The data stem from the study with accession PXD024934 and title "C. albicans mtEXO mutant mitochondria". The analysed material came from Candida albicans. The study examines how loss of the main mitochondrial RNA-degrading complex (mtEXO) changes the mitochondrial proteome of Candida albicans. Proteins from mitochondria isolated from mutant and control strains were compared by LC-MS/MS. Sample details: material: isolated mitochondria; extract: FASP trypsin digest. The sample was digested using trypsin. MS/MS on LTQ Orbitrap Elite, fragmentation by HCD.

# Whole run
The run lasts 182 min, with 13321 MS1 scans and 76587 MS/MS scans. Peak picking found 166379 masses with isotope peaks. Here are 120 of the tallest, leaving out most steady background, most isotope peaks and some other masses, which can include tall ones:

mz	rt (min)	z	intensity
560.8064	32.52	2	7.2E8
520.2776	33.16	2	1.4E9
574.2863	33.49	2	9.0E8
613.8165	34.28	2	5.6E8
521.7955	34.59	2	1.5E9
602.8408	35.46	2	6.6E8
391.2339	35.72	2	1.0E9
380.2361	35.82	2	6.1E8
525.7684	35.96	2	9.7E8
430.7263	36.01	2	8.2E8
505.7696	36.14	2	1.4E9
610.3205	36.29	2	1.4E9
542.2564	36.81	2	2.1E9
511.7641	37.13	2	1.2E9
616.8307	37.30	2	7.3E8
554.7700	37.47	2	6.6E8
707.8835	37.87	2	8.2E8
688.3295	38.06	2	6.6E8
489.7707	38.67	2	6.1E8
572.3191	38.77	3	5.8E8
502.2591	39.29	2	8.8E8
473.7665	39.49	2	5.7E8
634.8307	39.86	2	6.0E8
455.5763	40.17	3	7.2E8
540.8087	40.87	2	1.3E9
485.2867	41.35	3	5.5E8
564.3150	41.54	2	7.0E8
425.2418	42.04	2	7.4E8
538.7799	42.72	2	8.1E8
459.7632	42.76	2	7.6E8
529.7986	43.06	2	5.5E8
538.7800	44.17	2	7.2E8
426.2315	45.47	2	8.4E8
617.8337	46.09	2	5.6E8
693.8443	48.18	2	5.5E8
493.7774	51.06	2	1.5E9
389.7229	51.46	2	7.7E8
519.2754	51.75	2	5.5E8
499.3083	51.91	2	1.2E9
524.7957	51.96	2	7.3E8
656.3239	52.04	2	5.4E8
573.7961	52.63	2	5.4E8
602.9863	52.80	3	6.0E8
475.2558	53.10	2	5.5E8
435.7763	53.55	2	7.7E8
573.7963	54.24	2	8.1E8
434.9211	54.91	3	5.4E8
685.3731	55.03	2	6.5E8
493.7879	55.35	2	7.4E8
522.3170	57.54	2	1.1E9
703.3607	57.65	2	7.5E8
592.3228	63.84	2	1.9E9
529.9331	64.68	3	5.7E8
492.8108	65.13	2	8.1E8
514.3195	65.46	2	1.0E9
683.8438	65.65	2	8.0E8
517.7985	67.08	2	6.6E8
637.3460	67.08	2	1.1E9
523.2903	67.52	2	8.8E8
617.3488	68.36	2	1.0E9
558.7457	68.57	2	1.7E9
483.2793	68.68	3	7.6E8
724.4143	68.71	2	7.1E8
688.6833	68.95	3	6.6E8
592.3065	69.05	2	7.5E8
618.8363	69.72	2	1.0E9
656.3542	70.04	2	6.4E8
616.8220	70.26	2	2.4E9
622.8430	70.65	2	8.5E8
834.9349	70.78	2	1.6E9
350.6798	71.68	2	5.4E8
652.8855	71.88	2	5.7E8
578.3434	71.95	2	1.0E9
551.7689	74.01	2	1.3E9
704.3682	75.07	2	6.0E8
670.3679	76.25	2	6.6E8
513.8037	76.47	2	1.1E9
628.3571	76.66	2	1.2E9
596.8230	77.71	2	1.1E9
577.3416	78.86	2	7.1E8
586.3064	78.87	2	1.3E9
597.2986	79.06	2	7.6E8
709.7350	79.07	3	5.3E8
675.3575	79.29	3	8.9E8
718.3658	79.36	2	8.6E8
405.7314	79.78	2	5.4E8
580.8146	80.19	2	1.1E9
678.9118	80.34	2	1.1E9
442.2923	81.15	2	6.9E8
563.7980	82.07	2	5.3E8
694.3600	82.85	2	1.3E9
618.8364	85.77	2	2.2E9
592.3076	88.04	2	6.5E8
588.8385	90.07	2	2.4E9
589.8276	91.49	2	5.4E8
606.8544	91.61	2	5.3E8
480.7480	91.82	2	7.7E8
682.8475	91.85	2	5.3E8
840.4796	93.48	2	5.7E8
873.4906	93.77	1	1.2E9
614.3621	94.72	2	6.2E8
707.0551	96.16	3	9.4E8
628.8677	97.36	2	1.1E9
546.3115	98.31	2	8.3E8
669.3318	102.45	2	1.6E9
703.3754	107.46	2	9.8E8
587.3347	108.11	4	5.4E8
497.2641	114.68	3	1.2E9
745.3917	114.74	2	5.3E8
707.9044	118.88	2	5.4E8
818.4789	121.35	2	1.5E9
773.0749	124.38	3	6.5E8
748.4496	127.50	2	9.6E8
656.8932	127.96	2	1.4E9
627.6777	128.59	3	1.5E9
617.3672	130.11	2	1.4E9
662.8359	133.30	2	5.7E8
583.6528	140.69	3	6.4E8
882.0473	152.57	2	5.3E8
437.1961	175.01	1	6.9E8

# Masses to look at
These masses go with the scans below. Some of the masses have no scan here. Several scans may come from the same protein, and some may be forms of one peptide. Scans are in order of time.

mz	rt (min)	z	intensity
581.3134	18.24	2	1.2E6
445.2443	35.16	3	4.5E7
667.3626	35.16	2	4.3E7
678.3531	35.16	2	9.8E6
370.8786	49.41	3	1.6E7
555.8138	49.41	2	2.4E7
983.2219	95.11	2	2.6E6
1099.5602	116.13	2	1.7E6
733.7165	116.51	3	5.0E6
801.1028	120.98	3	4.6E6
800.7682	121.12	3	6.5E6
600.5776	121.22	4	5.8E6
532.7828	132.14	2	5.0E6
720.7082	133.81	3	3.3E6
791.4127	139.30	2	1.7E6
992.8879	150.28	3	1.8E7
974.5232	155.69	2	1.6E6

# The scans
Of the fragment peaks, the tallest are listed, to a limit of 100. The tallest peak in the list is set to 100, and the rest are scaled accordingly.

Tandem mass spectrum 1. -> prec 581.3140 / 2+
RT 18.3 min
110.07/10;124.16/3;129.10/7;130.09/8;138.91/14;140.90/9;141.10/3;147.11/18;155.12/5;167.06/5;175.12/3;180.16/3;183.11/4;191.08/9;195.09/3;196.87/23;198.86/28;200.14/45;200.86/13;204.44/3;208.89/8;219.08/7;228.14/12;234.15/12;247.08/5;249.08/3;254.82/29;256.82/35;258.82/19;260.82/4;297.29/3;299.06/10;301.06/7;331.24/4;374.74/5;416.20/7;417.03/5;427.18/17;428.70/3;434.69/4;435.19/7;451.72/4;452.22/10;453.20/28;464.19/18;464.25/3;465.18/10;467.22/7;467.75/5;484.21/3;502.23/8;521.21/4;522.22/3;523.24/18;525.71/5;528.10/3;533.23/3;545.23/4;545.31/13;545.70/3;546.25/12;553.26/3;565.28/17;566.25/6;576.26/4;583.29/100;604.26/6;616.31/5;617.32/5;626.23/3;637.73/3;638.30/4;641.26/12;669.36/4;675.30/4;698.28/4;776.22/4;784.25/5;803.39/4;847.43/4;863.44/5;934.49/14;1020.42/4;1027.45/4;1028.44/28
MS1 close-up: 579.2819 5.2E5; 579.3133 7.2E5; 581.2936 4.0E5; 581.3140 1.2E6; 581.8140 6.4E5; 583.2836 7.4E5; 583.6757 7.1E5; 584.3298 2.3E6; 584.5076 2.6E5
Ions assigned:
200.14 → a2
147.11 → y1
934.49 → y9
228.14 → b2
110.07 → immonium H
130.09 → y1-NH3
129.10 → y1-H2O
416.20 → b8++
467.75 → y9++
331.24 → y3
451.72 → b9++
Candidate: NIAGHNSHAIK
Confidence: 75%
Other possibilities: none found
Protein: 5-aminolevulinate synthase, mitochondrial (HEM1, O94069), if the peptide is right

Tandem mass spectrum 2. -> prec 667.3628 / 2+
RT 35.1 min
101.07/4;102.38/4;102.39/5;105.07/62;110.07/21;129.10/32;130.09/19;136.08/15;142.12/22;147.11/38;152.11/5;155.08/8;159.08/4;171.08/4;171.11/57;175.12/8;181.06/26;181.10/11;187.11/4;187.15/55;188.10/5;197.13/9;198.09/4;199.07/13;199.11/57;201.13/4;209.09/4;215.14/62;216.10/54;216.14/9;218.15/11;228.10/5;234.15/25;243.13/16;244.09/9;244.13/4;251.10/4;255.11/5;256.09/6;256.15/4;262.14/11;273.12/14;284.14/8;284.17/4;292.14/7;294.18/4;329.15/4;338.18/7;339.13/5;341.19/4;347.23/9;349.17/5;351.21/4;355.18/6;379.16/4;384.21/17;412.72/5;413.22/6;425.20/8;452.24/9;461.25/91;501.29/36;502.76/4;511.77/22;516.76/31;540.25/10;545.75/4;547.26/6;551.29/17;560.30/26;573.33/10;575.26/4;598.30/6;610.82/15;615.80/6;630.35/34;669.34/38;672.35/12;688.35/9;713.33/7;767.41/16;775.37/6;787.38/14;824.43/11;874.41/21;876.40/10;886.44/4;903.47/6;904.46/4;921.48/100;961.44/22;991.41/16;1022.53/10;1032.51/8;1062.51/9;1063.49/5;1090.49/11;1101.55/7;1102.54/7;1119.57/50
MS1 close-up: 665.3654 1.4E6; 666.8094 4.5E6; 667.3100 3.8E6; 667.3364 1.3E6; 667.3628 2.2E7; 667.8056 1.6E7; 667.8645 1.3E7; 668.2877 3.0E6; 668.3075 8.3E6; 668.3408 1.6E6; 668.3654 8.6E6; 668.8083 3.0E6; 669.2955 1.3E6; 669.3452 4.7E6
Ions assigned:
921.48 → y9
461.25 → y9++
215.14 → b2
199.11 → int(TP)
171.11 → int(TP-CO)
187.15 → a2
147.11 → y1
630.35 → y6
129.10 → y1-H2O
560.30 → y11++
234.15 → y2
511.77 → y10++
110.07 → immonium H
130.09 → y1-NH3
551.29 → y11-H2O++
384.21 → y7++
767.41 → y7
243.13 → int(EL)
610.82 → y12++
181.10 → int(TP-H2O)
824.43 → y8
1022.53 → y10
573.33 → y5
197.13 → b2-H2O
452.24 → y9-H2O++
347.23 → y3
155.08 → int(PG)
292.14 → int(PGH)
903.47 → y9-H2O
547.26 → int(PTPGHG)
412.72 → y8++
575.26 → int(PGHGPE)
904.46 → y9-NH3
502.76 → y10-H2O++
201.13 → int(LS)
294.18 → b3-H2O
Candidate: ITPTPGHGPELSK
Confidence: 99%
Other possibilities: none found
Protein: 5-aminolevulinate synthase, mitochondrial (HEM1, O94069)

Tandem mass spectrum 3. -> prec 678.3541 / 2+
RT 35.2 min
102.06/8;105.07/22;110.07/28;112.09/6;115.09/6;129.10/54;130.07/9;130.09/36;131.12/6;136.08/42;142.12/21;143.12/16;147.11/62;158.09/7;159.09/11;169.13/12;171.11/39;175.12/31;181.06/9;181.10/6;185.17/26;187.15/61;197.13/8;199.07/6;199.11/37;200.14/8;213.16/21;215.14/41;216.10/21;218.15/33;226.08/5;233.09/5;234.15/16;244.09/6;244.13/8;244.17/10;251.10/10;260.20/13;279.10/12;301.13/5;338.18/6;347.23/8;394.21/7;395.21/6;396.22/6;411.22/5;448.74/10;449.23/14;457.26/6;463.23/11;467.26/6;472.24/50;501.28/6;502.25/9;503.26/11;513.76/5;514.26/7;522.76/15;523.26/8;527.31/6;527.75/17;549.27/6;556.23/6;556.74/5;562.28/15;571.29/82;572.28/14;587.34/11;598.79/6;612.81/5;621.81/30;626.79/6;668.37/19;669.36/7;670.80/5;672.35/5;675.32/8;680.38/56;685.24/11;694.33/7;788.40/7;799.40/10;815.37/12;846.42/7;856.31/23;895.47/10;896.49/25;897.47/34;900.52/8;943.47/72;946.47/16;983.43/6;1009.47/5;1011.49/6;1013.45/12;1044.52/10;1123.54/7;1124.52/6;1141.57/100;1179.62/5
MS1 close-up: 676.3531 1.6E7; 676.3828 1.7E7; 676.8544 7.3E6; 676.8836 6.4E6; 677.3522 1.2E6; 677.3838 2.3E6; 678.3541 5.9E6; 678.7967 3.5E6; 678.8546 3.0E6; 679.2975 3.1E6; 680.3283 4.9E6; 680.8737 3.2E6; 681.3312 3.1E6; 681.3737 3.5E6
Relative to scan 2, this peptide measures about 21.98 Da heavier. Recurring here: that scan's b2, y1, y2 and y3. Shifted by that mass, divided by the ion's charge: scan 2's y8 to 846.42, y9 to 943.47, y9++ to 472.24, y10 to 1044.52, y10++ to 522.76.
Ions assigned:
1141.57 → y11
571.29 → y11++
943.47 → y9
147.11 → y1
187.15 → a2
129.10 → y1-H2O
472.24 → y9++
215.14 → b2
171.11 → int(TP-CO)
199.11 → int(TP)
130.09 → y1-NH3
621.81 → y12++
110.07 → immonium H
234.15 → y2
522.76 → y10++
562.28 → y11-H2O++
463.23 → y9-H2O++
1044.52 → y10
197.13 → b2-H2O
347.23 → y3
846.42 → y8
514.26 → y10-H2O++ M+1
181.10 → int(TP-H2O)
612.81 → y12-H2O++
1009.47 → b10
513.76 → y10-H2O++
Candidate: ITPTPGHGPELSK + a sodium ion in place of a proton (+21.982 Da) (site open)
Confidence: 90%
Other possibilities: none found
Protein: 5-aminolevulinate synthase, mitochondrial (HEM1, O94069)

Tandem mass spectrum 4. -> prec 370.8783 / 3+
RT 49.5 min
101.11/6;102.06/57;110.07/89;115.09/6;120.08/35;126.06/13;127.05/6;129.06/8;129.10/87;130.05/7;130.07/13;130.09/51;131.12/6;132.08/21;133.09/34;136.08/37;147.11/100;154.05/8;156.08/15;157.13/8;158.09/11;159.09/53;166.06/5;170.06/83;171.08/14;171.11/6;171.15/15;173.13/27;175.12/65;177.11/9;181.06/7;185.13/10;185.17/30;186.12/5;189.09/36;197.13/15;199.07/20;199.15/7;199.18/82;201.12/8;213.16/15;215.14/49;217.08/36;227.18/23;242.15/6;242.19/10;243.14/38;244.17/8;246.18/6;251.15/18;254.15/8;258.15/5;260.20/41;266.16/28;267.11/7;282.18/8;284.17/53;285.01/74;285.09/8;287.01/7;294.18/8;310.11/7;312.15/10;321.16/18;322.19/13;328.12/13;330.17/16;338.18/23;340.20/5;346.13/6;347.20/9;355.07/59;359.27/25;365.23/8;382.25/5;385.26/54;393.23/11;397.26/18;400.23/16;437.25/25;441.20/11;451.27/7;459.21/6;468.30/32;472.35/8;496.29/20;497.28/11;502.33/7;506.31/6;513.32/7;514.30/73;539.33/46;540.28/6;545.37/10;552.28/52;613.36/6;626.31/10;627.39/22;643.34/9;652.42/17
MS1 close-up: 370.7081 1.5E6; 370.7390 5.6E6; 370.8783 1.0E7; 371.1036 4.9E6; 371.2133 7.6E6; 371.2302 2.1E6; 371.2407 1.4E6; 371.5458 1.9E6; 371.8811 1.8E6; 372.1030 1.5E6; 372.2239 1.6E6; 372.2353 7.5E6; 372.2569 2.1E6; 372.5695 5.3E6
Ions assigned:
147.11 → y1
110.07 → immonium H
129.10 → y1-H2O
102.06 → immonium E
284.17 → y2
130.09 → y1-NH3
215.14 → a2
539.33 → y5
243.14 → b2
468.30 → y4
266.16 → y2-H2O
397.26 → y3
652.42 → y6
330.17 → b3
328.12 → int(ESE-H2O)
322.19 → int(ALH)
441.20 → b4-H2O
393.23 → int(AALH)
312.15 → b3-H2O
451.27 → y4-NH3
459.21 → b4
346.13 → int(ESE)
101.11 → immonium K
Candidate: LESELAALHK
Confidence: 99%
Other possibilities: none found
Protein: 5-aminolevulinate synthase, mitochondrial (HEM1, O94069)

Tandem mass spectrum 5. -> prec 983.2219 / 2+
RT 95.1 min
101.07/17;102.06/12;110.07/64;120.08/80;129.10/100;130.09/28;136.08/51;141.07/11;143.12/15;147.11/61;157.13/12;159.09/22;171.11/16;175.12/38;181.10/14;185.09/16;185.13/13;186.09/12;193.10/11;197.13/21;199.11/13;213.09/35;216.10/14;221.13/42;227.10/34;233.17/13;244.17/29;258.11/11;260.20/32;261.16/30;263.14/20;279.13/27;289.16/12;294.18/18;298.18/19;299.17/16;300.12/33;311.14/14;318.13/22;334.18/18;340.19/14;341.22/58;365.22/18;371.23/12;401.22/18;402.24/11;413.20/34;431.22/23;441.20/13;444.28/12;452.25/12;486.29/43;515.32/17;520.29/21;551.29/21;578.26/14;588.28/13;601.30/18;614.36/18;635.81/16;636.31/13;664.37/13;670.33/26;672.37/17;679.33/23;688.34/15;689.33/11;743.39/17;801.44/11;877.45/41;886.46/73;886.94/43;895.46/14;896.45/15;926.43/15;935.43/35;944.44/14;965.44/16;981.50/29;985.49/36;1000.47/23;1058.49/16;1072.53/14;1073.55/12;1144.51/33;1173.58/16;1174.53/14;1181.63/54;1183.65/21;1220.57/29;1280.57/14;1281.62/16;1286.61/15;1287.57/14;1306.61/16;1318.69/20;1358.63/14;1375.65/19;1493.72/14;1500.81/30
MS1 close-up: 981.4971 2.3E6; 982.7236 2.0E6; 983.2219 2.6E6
Ions assigned: no ion series assigned
Candidate: not identified

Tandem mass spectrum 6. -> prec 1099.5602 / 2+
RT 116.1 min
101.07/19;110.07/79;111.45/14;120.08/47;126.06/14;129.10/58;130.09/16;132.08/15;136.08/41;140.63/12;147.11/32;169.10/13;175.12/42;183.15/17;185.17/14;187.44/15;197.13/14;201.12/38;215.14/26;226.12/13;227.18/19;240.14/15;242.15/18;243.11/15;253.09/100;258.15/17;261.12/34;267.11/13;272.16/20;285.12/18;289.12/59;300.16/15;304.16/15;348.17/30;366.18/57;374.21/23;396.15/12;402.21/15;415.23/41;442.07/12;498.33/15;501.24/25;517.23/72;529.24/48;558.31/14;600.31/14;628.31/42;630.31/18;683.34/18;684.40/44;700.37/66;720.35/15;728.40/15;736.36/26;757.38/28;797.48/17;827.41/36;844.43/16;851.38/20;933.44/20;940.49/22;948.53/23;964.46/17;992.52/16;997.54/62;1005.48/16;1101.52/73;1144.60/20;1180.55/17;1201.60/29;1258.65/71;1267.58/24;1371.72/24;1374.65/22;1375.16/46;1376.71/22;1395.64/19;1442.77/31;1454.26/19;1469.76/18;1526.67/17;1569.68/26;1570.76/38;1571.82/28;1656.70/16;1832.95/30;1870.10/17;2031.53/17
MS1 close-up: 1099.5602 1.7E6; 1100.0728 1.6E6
Ions assigned:
253.09 → b2
110.07 → immonium H
1258.65 → y11
700.37 → y6
997.54 → y9
366.18 → b3
529.24 → b4
120.08 → immonium F
628.31 → b5
175.12 → y1
136.08 → immonium Y
827.41 → b7
1442.77 → y13
348.17 → b3-H2O
1832.95 → y16
1201.60 → b10
501.24 → a4
1371.72 → y12
940.49 → b8
1144.60 → y10
101.07 → immonium Q
683.34 → y6-NH3
300.16 → int(IGE)
304.16 → y2
600.31 → a5
Candidate: HDIYVQAINFPTVPIGEER
Confidence: 90%
Other possibilities: none found
Protein: 5-aminolevulinate synthase, mitochondrial (HEM1, O94069)

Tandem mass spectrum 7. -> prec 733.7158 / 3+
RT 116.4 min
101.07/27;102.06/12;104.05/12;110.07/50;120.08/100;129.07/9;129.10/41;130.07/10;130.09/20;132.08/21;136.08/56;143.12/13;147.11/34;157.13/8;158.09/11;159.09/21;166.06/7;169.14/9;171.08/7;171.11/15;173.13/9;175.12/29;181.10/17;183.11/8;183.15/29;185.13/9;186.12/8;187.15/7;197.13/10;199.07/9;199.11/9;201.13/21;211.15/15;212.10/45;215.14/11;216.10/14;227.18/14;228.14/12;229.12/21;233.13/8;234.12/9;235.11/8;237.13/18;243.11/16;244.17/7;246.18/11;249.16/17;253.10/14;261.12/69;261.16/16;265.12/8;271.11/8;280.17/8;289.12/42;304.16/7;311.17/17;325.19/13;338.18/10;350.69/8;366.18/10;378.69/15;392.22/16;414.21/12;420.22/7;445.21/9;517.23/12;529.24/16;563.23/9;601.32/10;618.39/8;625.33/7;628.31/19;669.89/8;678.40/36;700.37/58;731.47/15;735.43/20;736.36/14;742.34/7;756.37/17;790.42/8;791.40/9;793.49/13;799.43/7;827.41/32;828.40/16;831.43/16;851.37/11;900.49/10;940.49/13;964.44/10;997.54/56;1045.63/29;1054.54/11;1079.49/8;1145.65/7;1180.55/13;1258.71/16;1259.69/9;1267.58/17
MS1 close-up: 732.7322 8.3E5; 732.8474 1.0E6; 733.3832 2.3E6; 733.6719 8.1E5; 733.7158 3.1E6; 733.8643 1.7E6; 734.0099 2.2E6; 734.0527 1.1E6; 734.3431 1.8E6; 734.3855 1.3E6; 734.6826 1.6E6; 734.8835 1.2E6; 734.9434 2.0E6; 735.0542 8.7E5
Ions assigned:
120.08 → immonium F
700.37 → y6
997.54 → y9
136.08 → immonium Y
110.07 → immonium H
827.41 → b7
175.12 → y1
101.07 → immonium Q
628.31 → b5
756.37 → b6
529.24 → b4
378.69 → b6++
253.10 → b2
940.49 → b8
414.21 → b7++
102.06 → immonium E
158.09 → y1-NH3
1054.54 → b9
338.18 → a3
900.49 → y8
366.18 → b3
350.69 → y6++
799.43 → y7
304.16 → y2
Candidate: HDIYVQAINFPTVPIGEER as its M+1 isotope
Confidence: 99%
Other possibilities: none found
Protein: 5-aminolevulinate synthase, mitochondrial (HEM1, O94069)

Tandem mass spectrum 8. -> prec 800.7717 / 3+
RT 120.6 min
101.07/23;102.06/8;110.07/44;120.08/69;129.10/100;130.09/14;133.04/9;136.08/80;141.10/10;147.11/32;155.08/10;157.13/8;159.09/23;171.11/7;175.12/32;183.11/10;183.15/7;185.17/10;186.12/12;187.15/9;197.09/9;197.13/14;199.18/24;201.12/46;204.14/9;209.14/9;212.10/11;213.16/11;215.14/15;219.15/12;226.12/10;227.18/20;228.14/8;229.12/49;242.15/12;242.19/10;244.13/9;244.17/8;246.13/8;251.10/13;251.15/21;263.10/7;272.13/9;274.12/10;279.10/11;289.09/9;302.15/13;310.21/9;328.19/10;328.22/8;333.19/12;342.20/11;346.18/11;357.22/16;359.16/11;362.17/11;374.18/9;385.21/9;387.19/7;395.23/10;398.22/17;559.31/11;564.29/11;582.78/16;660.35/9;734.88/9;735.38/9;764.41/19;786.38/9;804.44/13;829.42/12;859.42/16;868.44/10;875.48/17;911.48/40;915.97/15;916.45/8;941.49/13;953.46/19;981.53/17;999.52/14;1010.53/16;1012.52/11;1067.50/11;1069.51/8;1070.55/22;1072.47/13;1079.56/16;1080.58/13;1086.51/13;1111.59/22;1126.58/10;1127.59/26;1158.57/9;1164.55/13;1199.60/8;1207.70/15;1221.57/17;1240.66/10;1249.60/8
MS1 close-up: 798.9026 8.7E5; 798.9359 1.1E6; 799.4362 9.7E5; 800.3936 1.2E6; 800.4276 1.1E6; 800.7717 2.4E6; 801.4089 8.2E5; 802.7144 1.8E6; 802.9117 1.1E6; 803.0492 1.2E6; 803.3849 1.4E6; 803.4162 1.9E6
Ions assigned:
120.08 → immonium F
110.07 → immonium H
175.12 → y1
1127.59 → y10 M+1
101.07 → immonium Q
1070.55 → y19-H2O++
875.48 → y8
357.22 → b3
859.42 → y15++
1079.56 → y19++
915.97 → y16++
804.44 → y7
1126.58 → y10
242.19 → b2
102.06 → immonium E
Candidate: IKDLVIFSDELNHASMIQGIR as its M+1 isotope
Confidence: 85%
Other possibilities: none found
Protein: 5-aminolevulinate synthase, mitochondrial (HEM1, O94069)

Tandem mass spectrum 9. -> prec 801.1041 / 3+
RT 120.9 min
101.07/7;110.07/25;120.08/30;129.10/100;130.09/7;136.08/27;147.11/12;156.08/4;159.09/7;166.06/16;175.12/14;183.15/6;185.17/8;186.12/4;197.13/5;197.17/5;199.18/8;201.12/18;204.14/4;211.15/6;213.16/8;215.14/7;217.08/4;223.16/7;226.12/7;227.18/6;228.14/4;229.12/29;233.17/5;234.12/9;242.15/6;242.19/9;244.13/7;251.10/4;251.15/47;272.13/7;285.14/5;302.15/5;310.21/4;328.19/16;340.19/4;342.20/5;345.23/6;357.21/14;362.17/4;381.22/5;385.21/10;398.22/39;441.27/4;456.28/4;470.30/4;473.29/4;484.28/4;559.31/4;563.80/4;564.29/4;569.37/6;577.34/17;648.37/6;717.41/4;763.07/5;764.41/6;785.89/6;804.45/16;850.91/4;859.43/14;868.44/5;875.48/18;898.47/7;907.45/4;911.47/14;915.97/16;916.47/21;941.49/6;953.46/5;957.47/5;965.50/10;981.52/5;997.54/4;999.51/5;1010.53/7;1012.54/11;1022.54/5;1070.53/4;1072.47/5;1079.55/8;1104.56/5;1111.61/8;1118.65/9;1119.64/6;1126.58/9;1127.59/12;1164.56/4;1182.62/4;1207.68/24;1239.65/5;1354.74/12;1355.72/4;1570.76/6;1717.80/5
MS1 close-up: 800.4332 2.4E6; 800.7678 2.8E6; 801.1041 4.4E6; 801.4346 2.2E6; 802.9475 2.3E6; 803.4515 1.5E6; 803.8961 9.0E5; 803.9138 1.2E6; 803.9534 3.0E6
Ions assigned:
120.08 → immonium F
110.07 → immonium H
916.47 → y16++ M+1
875.48 → y8
915.97 → y16++
328.19 → int(DLV)
804.45 → y7
357.21 → b3
859.43 → y15++
175.12 → y1
1127.59 → y10 M+1
1012.54 → y9
965.50 → y17++
1126.58 → y10
242.19 → b2
1079.55 → y19++
898.47 → b16-H2O++
101.07 → immonium Q
1570.76 → y14
785.89 → y14++
569.37 → b5
345.23 → y3
1239.65 → y11
1104.56 → b20-NH3++
717.41 → y6
473.29 → y4
850.91 → y15-NH3++
907.45 → b16++
456.28 → int(KDLV)
340.19 → b3-NH3
563.80 → y10++
470.30 → b4
441.27 → int(DLVI)
Candidate: IKDLVIFSDELNHASMIQGIR as its M+2 isotope
Confidence: 99%
Other possibilities: none found
Protein: 5-aminolevulinate synthase, mitochondrial (HEM1, O94069)

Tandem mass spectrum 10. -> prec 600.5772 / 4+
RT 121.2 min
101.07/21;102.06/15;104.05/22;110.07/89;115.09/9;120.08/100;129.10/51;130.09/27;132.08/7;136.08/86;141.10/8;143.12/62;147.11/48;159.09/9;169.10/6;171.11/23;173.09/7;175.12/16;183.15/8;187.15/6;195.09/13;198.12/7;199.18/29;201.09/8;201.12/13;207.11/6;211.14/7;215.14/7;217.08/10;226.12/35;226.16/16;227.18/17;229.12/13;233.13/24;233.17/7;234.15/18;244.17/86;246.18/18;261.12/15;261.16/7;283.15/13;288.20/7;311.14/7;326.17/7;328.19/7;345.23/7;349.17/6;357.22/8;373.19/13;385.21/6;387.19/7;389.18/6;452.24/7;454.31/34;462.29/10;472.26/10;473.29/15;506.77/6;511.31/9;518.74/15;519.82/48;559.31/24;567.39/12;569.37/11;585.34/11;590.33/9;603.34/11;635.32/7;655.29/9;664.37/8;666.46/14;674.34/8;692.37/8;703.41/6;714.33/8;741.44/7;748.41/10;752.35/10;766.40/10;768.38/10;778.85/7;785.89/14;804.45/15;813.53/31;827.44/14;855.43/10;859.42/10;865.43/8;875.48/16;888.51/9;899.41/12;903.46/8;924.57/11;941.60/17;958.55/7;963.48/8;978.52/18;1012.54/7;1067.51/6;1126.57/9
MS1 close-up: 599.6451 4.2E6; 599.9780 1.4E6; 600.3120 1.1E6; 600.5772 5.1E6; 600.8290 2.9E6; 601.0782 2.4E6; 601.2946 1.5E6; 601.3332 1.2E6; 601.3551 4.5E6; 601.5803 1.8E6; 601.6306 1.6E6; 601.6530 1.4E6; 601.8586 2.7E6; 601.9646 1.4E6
Ions assigned:
120.08 → immonium F
110.07 → immonium H
104.05 → immonium M
101.07 → immonium Q
875.48 → y8
175.12 → y1
102.06 → immonium E
473.29 → y4
804.45 → y7
785.89 → y14++
569.37 → b5
859.42 → y15++
1126.57 → y10
357.22 → b3
345.23 → y3
288.20 → y2
1012.54 → y9
328.19 → int(DLV)
506.77 → y9++
Candidate: IKDLVIFSDELNHASMIQGIR
Confidence: 99%
Other possibilities: none found
Protein: 5-aminolevulinate synthase, mitochondrial (HEM1, O94069)
Probable second peptide in the scan: HGIESMLMHYVEEVK (3+, m/z 601.29): y1 147.11, b2 195.09, y2 246.18, b6 655.29, y6 766.40, b7 768.38, b8 899.41, y7 903.46

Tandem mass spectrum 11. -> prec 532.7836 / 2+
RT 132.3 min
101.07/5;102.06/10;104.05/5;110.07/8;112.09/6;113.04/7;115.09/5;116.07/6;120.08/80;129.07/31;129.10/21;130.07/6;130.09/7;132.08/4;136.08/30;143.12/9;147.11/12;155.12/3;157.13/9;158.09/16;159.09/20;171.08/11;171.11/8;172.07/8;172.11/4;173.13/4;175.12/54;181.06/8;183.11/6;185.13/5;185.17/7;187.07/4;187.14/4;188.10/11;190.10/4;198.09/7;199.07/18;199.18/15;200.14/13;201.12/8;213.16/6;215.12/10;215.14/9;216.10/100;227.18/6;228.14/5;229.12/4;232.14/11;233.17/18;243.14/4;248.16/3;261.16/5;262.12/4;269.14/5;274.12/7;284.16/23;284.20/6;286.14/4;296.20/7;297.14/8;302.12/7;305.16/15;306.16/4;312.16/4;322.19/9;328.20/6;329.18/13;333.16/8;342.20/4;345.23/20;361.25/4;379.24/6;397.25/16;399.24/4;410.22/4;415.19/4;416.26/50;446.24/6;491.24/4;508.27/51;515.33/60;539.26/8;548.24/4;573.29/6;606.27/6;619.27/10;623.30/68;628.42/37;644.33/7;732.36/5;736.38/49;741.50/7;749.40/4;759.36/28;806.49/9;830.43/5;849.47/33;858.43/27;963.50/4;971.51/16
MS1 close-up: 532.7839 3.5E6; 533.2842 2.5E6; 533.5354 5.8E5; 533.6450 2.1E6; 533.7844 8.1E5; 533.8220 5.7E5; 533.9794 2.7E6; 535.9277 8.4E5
Ions assigned:
216.10 → b2
120.08 → immonium F
623.30 → y4
175.12 → y1
508.27 → y3
736.38 → y5
849.47 → y6
159.09 → immonium W
199.07 → b2-NH3
158.09 → y1-NH3
305.16 → y2-NH3
199.18 → int(LI-CO)
200.14 → int(NL-CO)
329.18 → b3
188.10 → a2
322.19 → y2
201.12 → int(ID-CO)
274.12 → int(DW-CO)
198.09 → b2-H2O
302.12 → int(DW)
227.18 → int(LI)
606.27 → y4-NH3
112.09 → immonium R-NH3
228.14 → int(NL)
229.12 → int(ID)
342.20 → int(LID)
491.24 → y3-NH3
312.16 → b3-NH3
Candidate: TNLIDWFR
Confidence: 99%
Other possibilities: none found
Protein: 5-aminolevulinate synthase, mitochondrial (HEM1, O94069)
Probable second peptide in the scan: KSDLEADVLLVAIGR (3+, m/z 533.64): y2 232.14, y3 345.23, y4 416.26, y5 515.33, b5 573.29, y6 628.42, b6 644.33, y7 741.50, b7 759.36, b8 858.43, b9 971.51

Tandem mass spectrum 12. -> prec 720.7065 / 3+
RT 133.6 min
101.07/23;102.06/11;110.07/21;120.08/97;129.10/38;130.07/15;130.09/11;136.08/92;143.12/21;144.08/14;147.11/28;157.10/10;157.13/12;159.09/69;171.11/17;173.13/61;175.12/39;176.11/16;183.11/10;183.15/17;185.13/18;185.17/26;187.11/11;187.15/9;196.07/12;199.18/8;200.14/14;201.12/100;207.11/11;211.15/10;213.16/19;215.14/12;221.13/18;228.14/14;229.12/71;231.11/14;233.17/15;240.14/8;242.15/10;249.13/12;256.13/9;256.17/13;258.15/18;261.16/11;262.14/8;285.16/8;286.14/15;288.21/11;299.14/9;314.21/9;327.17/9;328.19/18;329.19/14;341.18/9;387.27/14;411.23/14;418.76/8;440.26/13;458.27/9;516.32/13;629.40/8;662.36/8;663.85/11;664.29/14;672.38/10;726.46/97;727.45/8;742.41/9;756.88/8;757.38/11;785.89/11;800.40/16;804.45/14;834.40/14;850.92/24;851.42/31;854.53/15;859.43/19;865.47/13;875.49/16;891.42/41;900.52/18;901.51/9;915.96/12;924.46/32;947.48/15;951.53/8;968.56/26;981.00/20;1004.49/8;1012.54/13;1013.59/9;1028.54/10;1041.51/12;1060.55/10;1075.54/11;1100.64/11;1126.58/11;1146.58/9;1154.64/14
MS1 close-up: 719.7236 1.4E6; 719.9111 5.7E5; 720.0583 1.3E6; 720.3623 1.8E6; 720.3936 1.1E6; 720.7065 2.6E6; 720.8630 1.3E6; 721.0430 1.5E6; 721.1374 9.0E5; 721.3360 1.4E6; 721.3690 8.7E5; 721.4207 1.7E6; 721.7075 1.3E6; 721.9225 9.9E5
Ions assigned:
201.12 → a2
120.08 → immonium F
229.12 → b2
175.12 → y1
851.42 → y15-NH3++ M+1
850.92 → y15-NH3++
101.07 → immonium Q
110.07 → immonium H
859.43 → y15++
328.19 → b3
875.49 → y8
804.45 → y7
1012.54 → y9
915.96 → y16++
288.21 → y2
102.06 → immonium E
1126.58 → y10
785.89 → y14++
1146.58 → b10
Candidate: DLVIFSDELNHASMIQGIR as its M+2 isotope
Confidence: 99%
Other possibilities: none found
Protein: 5-aminolevulinate synthase, mitochondrial (HEM1, O94069)

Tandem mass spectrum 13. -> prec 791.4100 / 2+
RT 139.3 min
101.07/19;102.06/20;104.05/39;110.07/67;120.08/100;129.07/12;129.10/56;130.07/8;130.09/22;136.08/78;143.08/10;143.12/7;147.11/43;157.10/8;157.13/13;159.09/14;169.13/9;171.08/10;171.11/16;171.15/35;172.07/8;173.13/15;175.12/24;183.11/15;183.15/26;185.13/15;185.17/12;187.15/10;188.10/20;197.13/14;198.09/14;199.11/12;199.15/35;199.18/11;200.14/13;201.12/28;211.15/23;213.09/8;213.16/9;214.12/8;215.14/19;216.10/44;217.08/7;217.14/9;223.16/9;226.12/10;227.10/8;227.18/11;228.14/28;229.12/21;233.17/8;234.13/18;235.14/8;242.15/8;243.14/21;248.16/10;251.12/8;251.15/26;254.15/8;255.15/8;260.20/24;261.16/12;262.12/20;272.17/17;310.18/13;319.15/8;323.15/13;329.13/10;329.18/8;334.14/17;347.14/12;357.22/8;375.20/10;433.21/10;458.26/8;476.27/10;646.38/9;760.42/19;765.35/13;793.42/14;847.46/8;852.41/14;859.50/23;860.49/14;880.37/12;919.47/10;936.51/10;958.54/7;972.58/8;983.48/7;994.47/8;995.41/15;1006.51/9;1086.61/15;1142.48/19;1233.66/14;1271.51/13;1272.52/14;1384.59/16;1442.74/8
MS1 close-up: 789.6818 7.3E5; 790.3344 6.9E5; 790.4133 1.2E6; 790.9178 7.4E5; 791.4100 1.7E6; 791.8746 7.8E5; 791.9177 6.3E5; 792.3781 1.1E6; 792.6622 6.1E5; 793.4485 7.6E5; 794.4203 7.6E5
Ions assigned: no ion series assigned
Candidate: unknown

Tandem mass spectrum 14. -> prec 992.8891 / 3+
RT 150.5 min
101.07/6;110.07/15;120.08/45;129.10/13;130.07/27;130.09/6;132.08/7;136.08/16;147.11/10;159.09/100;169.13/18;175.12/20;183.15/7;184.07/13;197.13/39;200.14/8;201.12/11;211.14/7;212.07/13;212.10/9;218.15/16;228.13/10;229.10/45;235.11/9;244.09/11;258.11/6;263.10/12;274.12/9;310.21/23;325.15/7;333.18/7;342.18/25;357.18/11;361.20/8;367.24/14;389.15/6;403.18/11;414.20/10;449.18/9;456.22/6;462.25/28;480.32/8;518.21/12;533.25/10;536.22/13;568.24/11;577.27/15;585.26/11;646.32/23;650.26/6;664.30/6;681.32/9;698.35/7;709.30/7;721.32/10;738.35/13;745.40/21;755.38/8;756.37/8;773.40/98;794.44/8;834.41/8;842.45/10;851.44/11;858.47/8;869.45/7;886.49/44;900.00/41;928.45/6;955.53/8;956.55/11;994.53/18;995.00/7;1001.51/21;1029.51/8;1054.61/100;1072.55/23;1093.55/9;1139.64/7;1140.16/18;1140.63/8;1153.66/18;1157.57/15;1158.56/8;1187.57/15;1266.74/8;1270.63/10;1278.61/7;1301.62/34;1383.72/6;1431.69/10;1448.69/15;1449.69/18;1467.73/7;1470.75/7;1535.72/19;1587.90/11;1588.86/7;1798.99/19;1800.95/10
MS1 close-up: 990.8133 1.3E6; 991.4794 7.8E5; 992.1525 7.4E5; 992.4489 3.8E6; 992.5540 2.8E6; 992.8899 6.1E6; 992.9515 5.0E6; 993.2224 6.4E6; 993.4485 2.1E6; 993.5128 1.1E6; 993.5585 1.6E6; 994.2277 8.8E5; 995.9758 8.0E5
Ions assigned:
1054.61 → y11
229.10 → b2
900.00 → y18++
342.18 → b3
646.32 → y7
310.21 → int(IPV)
745.40 → y8
1798.99 → y18
1153.66 → y12
218.15 → y2
110.07 → immonium H
367.24 → int(GIPV)
738.35 → b7-NH3
129.10 → y1-H2O
212.07 → b2-NH3
568.24 → b5-NH3
357.18 → int(LNE)
201.12 → y2-NH3
585.26 → b5
956.55 → y19++
851.44 → b8-NH3
1587.90 → y16
842.45 → y17-H2O++
147.11 → y1
414.20 → int(NELG)
681.32 → b6-NH3
1266.74 → y13
794.44 → y16++
200.14 → y2-H2O
755.38 → b7
858.47 → y9
325.15 → b3-NH3
333.18 → y3
1139.64 → y23++
698.35 → b6
258.11 → int(AAD)
456.22 → b4
130.09 → y1-NH3
Candidate: NNLNELGIPVIPNPSHIVPVLVGNAADAK as its M+1 isotope
Confidence: 99%
Other possibilities: none found
Protein: 5-aminolevulinate synthase, mitochondrial (HEM1, O94069)

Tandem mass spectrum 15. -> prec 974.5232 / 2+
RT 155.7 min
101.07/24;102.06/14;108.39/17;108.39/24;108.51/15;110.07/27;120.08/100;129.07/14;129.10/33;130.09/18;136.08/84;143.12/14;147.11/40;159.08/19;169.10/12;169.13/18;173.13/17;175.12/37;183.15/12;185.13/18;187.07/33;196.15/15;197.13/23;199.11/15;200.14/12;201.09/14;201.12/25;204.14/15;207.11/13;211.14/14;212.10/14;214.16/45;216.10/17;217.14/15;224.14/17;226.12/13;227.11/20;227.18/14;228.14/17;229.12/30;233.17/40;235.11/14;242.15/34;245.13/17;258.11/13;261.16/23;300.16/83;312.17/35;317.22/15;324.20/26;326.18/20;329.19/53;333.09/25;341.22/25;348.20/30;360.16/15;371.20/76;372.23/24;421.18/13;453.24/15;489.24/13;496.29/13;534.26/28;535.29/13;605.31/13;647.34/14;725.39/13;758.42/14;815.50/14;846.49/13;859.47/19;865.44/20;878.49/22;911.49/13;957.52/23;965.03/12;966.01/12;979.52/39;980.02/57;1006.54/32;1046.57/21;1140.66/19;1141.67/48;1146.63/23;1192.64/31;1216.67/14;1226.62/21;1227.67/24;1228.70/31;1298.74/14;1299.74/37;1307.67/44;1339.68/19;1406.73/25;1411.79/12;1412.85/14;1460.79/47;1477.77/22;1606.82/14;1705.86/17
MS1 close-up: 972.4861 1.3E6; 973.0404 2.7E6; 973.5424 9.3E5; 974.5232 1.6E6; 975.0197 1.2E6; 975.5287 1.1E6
Ions assigned:
120.08 → immonium F
300.16 → int(VEA)
214.16 → a2
1307.67 → y11
175.12 → y1
242.15 → b2
1006.54 → y8
1192.64 → y10
348.20 → int(VFT)
324.20 → b3-NH3
341.22 → b3
1406.73 → y12
101.07 → a1
1477.77 → y13
859.47 → y7
224.14 → b2-H2O
453.24 → b4-NH3
1606.82 → y14
758.42 → y6
102.06 → immonium E
Candidate: QLVEAVDSVFTELNLNR as its M+1 isotope
Confidence: 99%
Other possibilities: none found
Protein: 5-aminolevulinate synthase, mitochondrial (HEM1, O94069)

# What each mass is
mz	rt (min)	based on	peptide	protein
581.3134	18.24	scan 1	NIAGHNSHAIK (uncertain)	HEM1, if the peptide is right
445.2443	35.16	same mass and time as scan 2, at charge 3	ITPTPGHGPELSK	HEM1
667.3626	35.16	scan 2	ITPTPGHGPELSK	HEM1
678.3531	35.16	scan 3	ITPTPGHGPELSK and a sodium ion in place of a proton (+21.982 Da), position not fixed by the fragments	HEM1
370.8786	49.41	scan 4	LESELAALHK	HEM1
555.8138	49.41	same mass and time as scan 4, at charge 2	LESELAALHK	HEM1
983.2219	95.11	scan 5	not assigned	-
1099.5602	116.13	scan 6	HDIYVQAINFPTVPIGEER	HEM1
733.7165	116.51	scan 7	HDIYVQAINFPTVPIGEER as its M+1 isotope	HEM1
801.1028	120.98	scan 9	IKDLVIFSDELNHASMIQGIR as its M+2 isotope	HEM1
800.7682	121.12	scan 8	IKDLVIFSDELNHASMIQGIR as its M+1 isotope	HEM1
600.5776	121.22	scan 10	IKDLVIFSDELNHASMIQGIR	HEM1
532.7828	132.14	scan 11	TNLIDWFR	HEM1
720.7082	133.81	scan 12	DLVIFSDELNHASMIQGIR as its M+2 isotope	HEM1
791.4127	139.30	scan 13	not assigned	-
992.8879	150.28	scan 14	NNLNELGIPVIPNPSHIVPVLVGNAADAK as its M+1 isotope	HEM1
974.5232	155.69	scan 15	QLVEAVDSVFTELNLNR as its M+1 isotope	HEM1

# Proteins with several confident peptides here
- Scans 2, 3, 4, 6, 7, 8, 9, 10, 11, 12, 14 and 15: 8 peptides of 5-aminolevulinate synthase, mitochondrial (HEM1, O94069). These scans cover residues 185-194, 219-239, 366-373, 419-447, 457-475 and 478-507 of its 564 residues. Scan 1 may belong here too.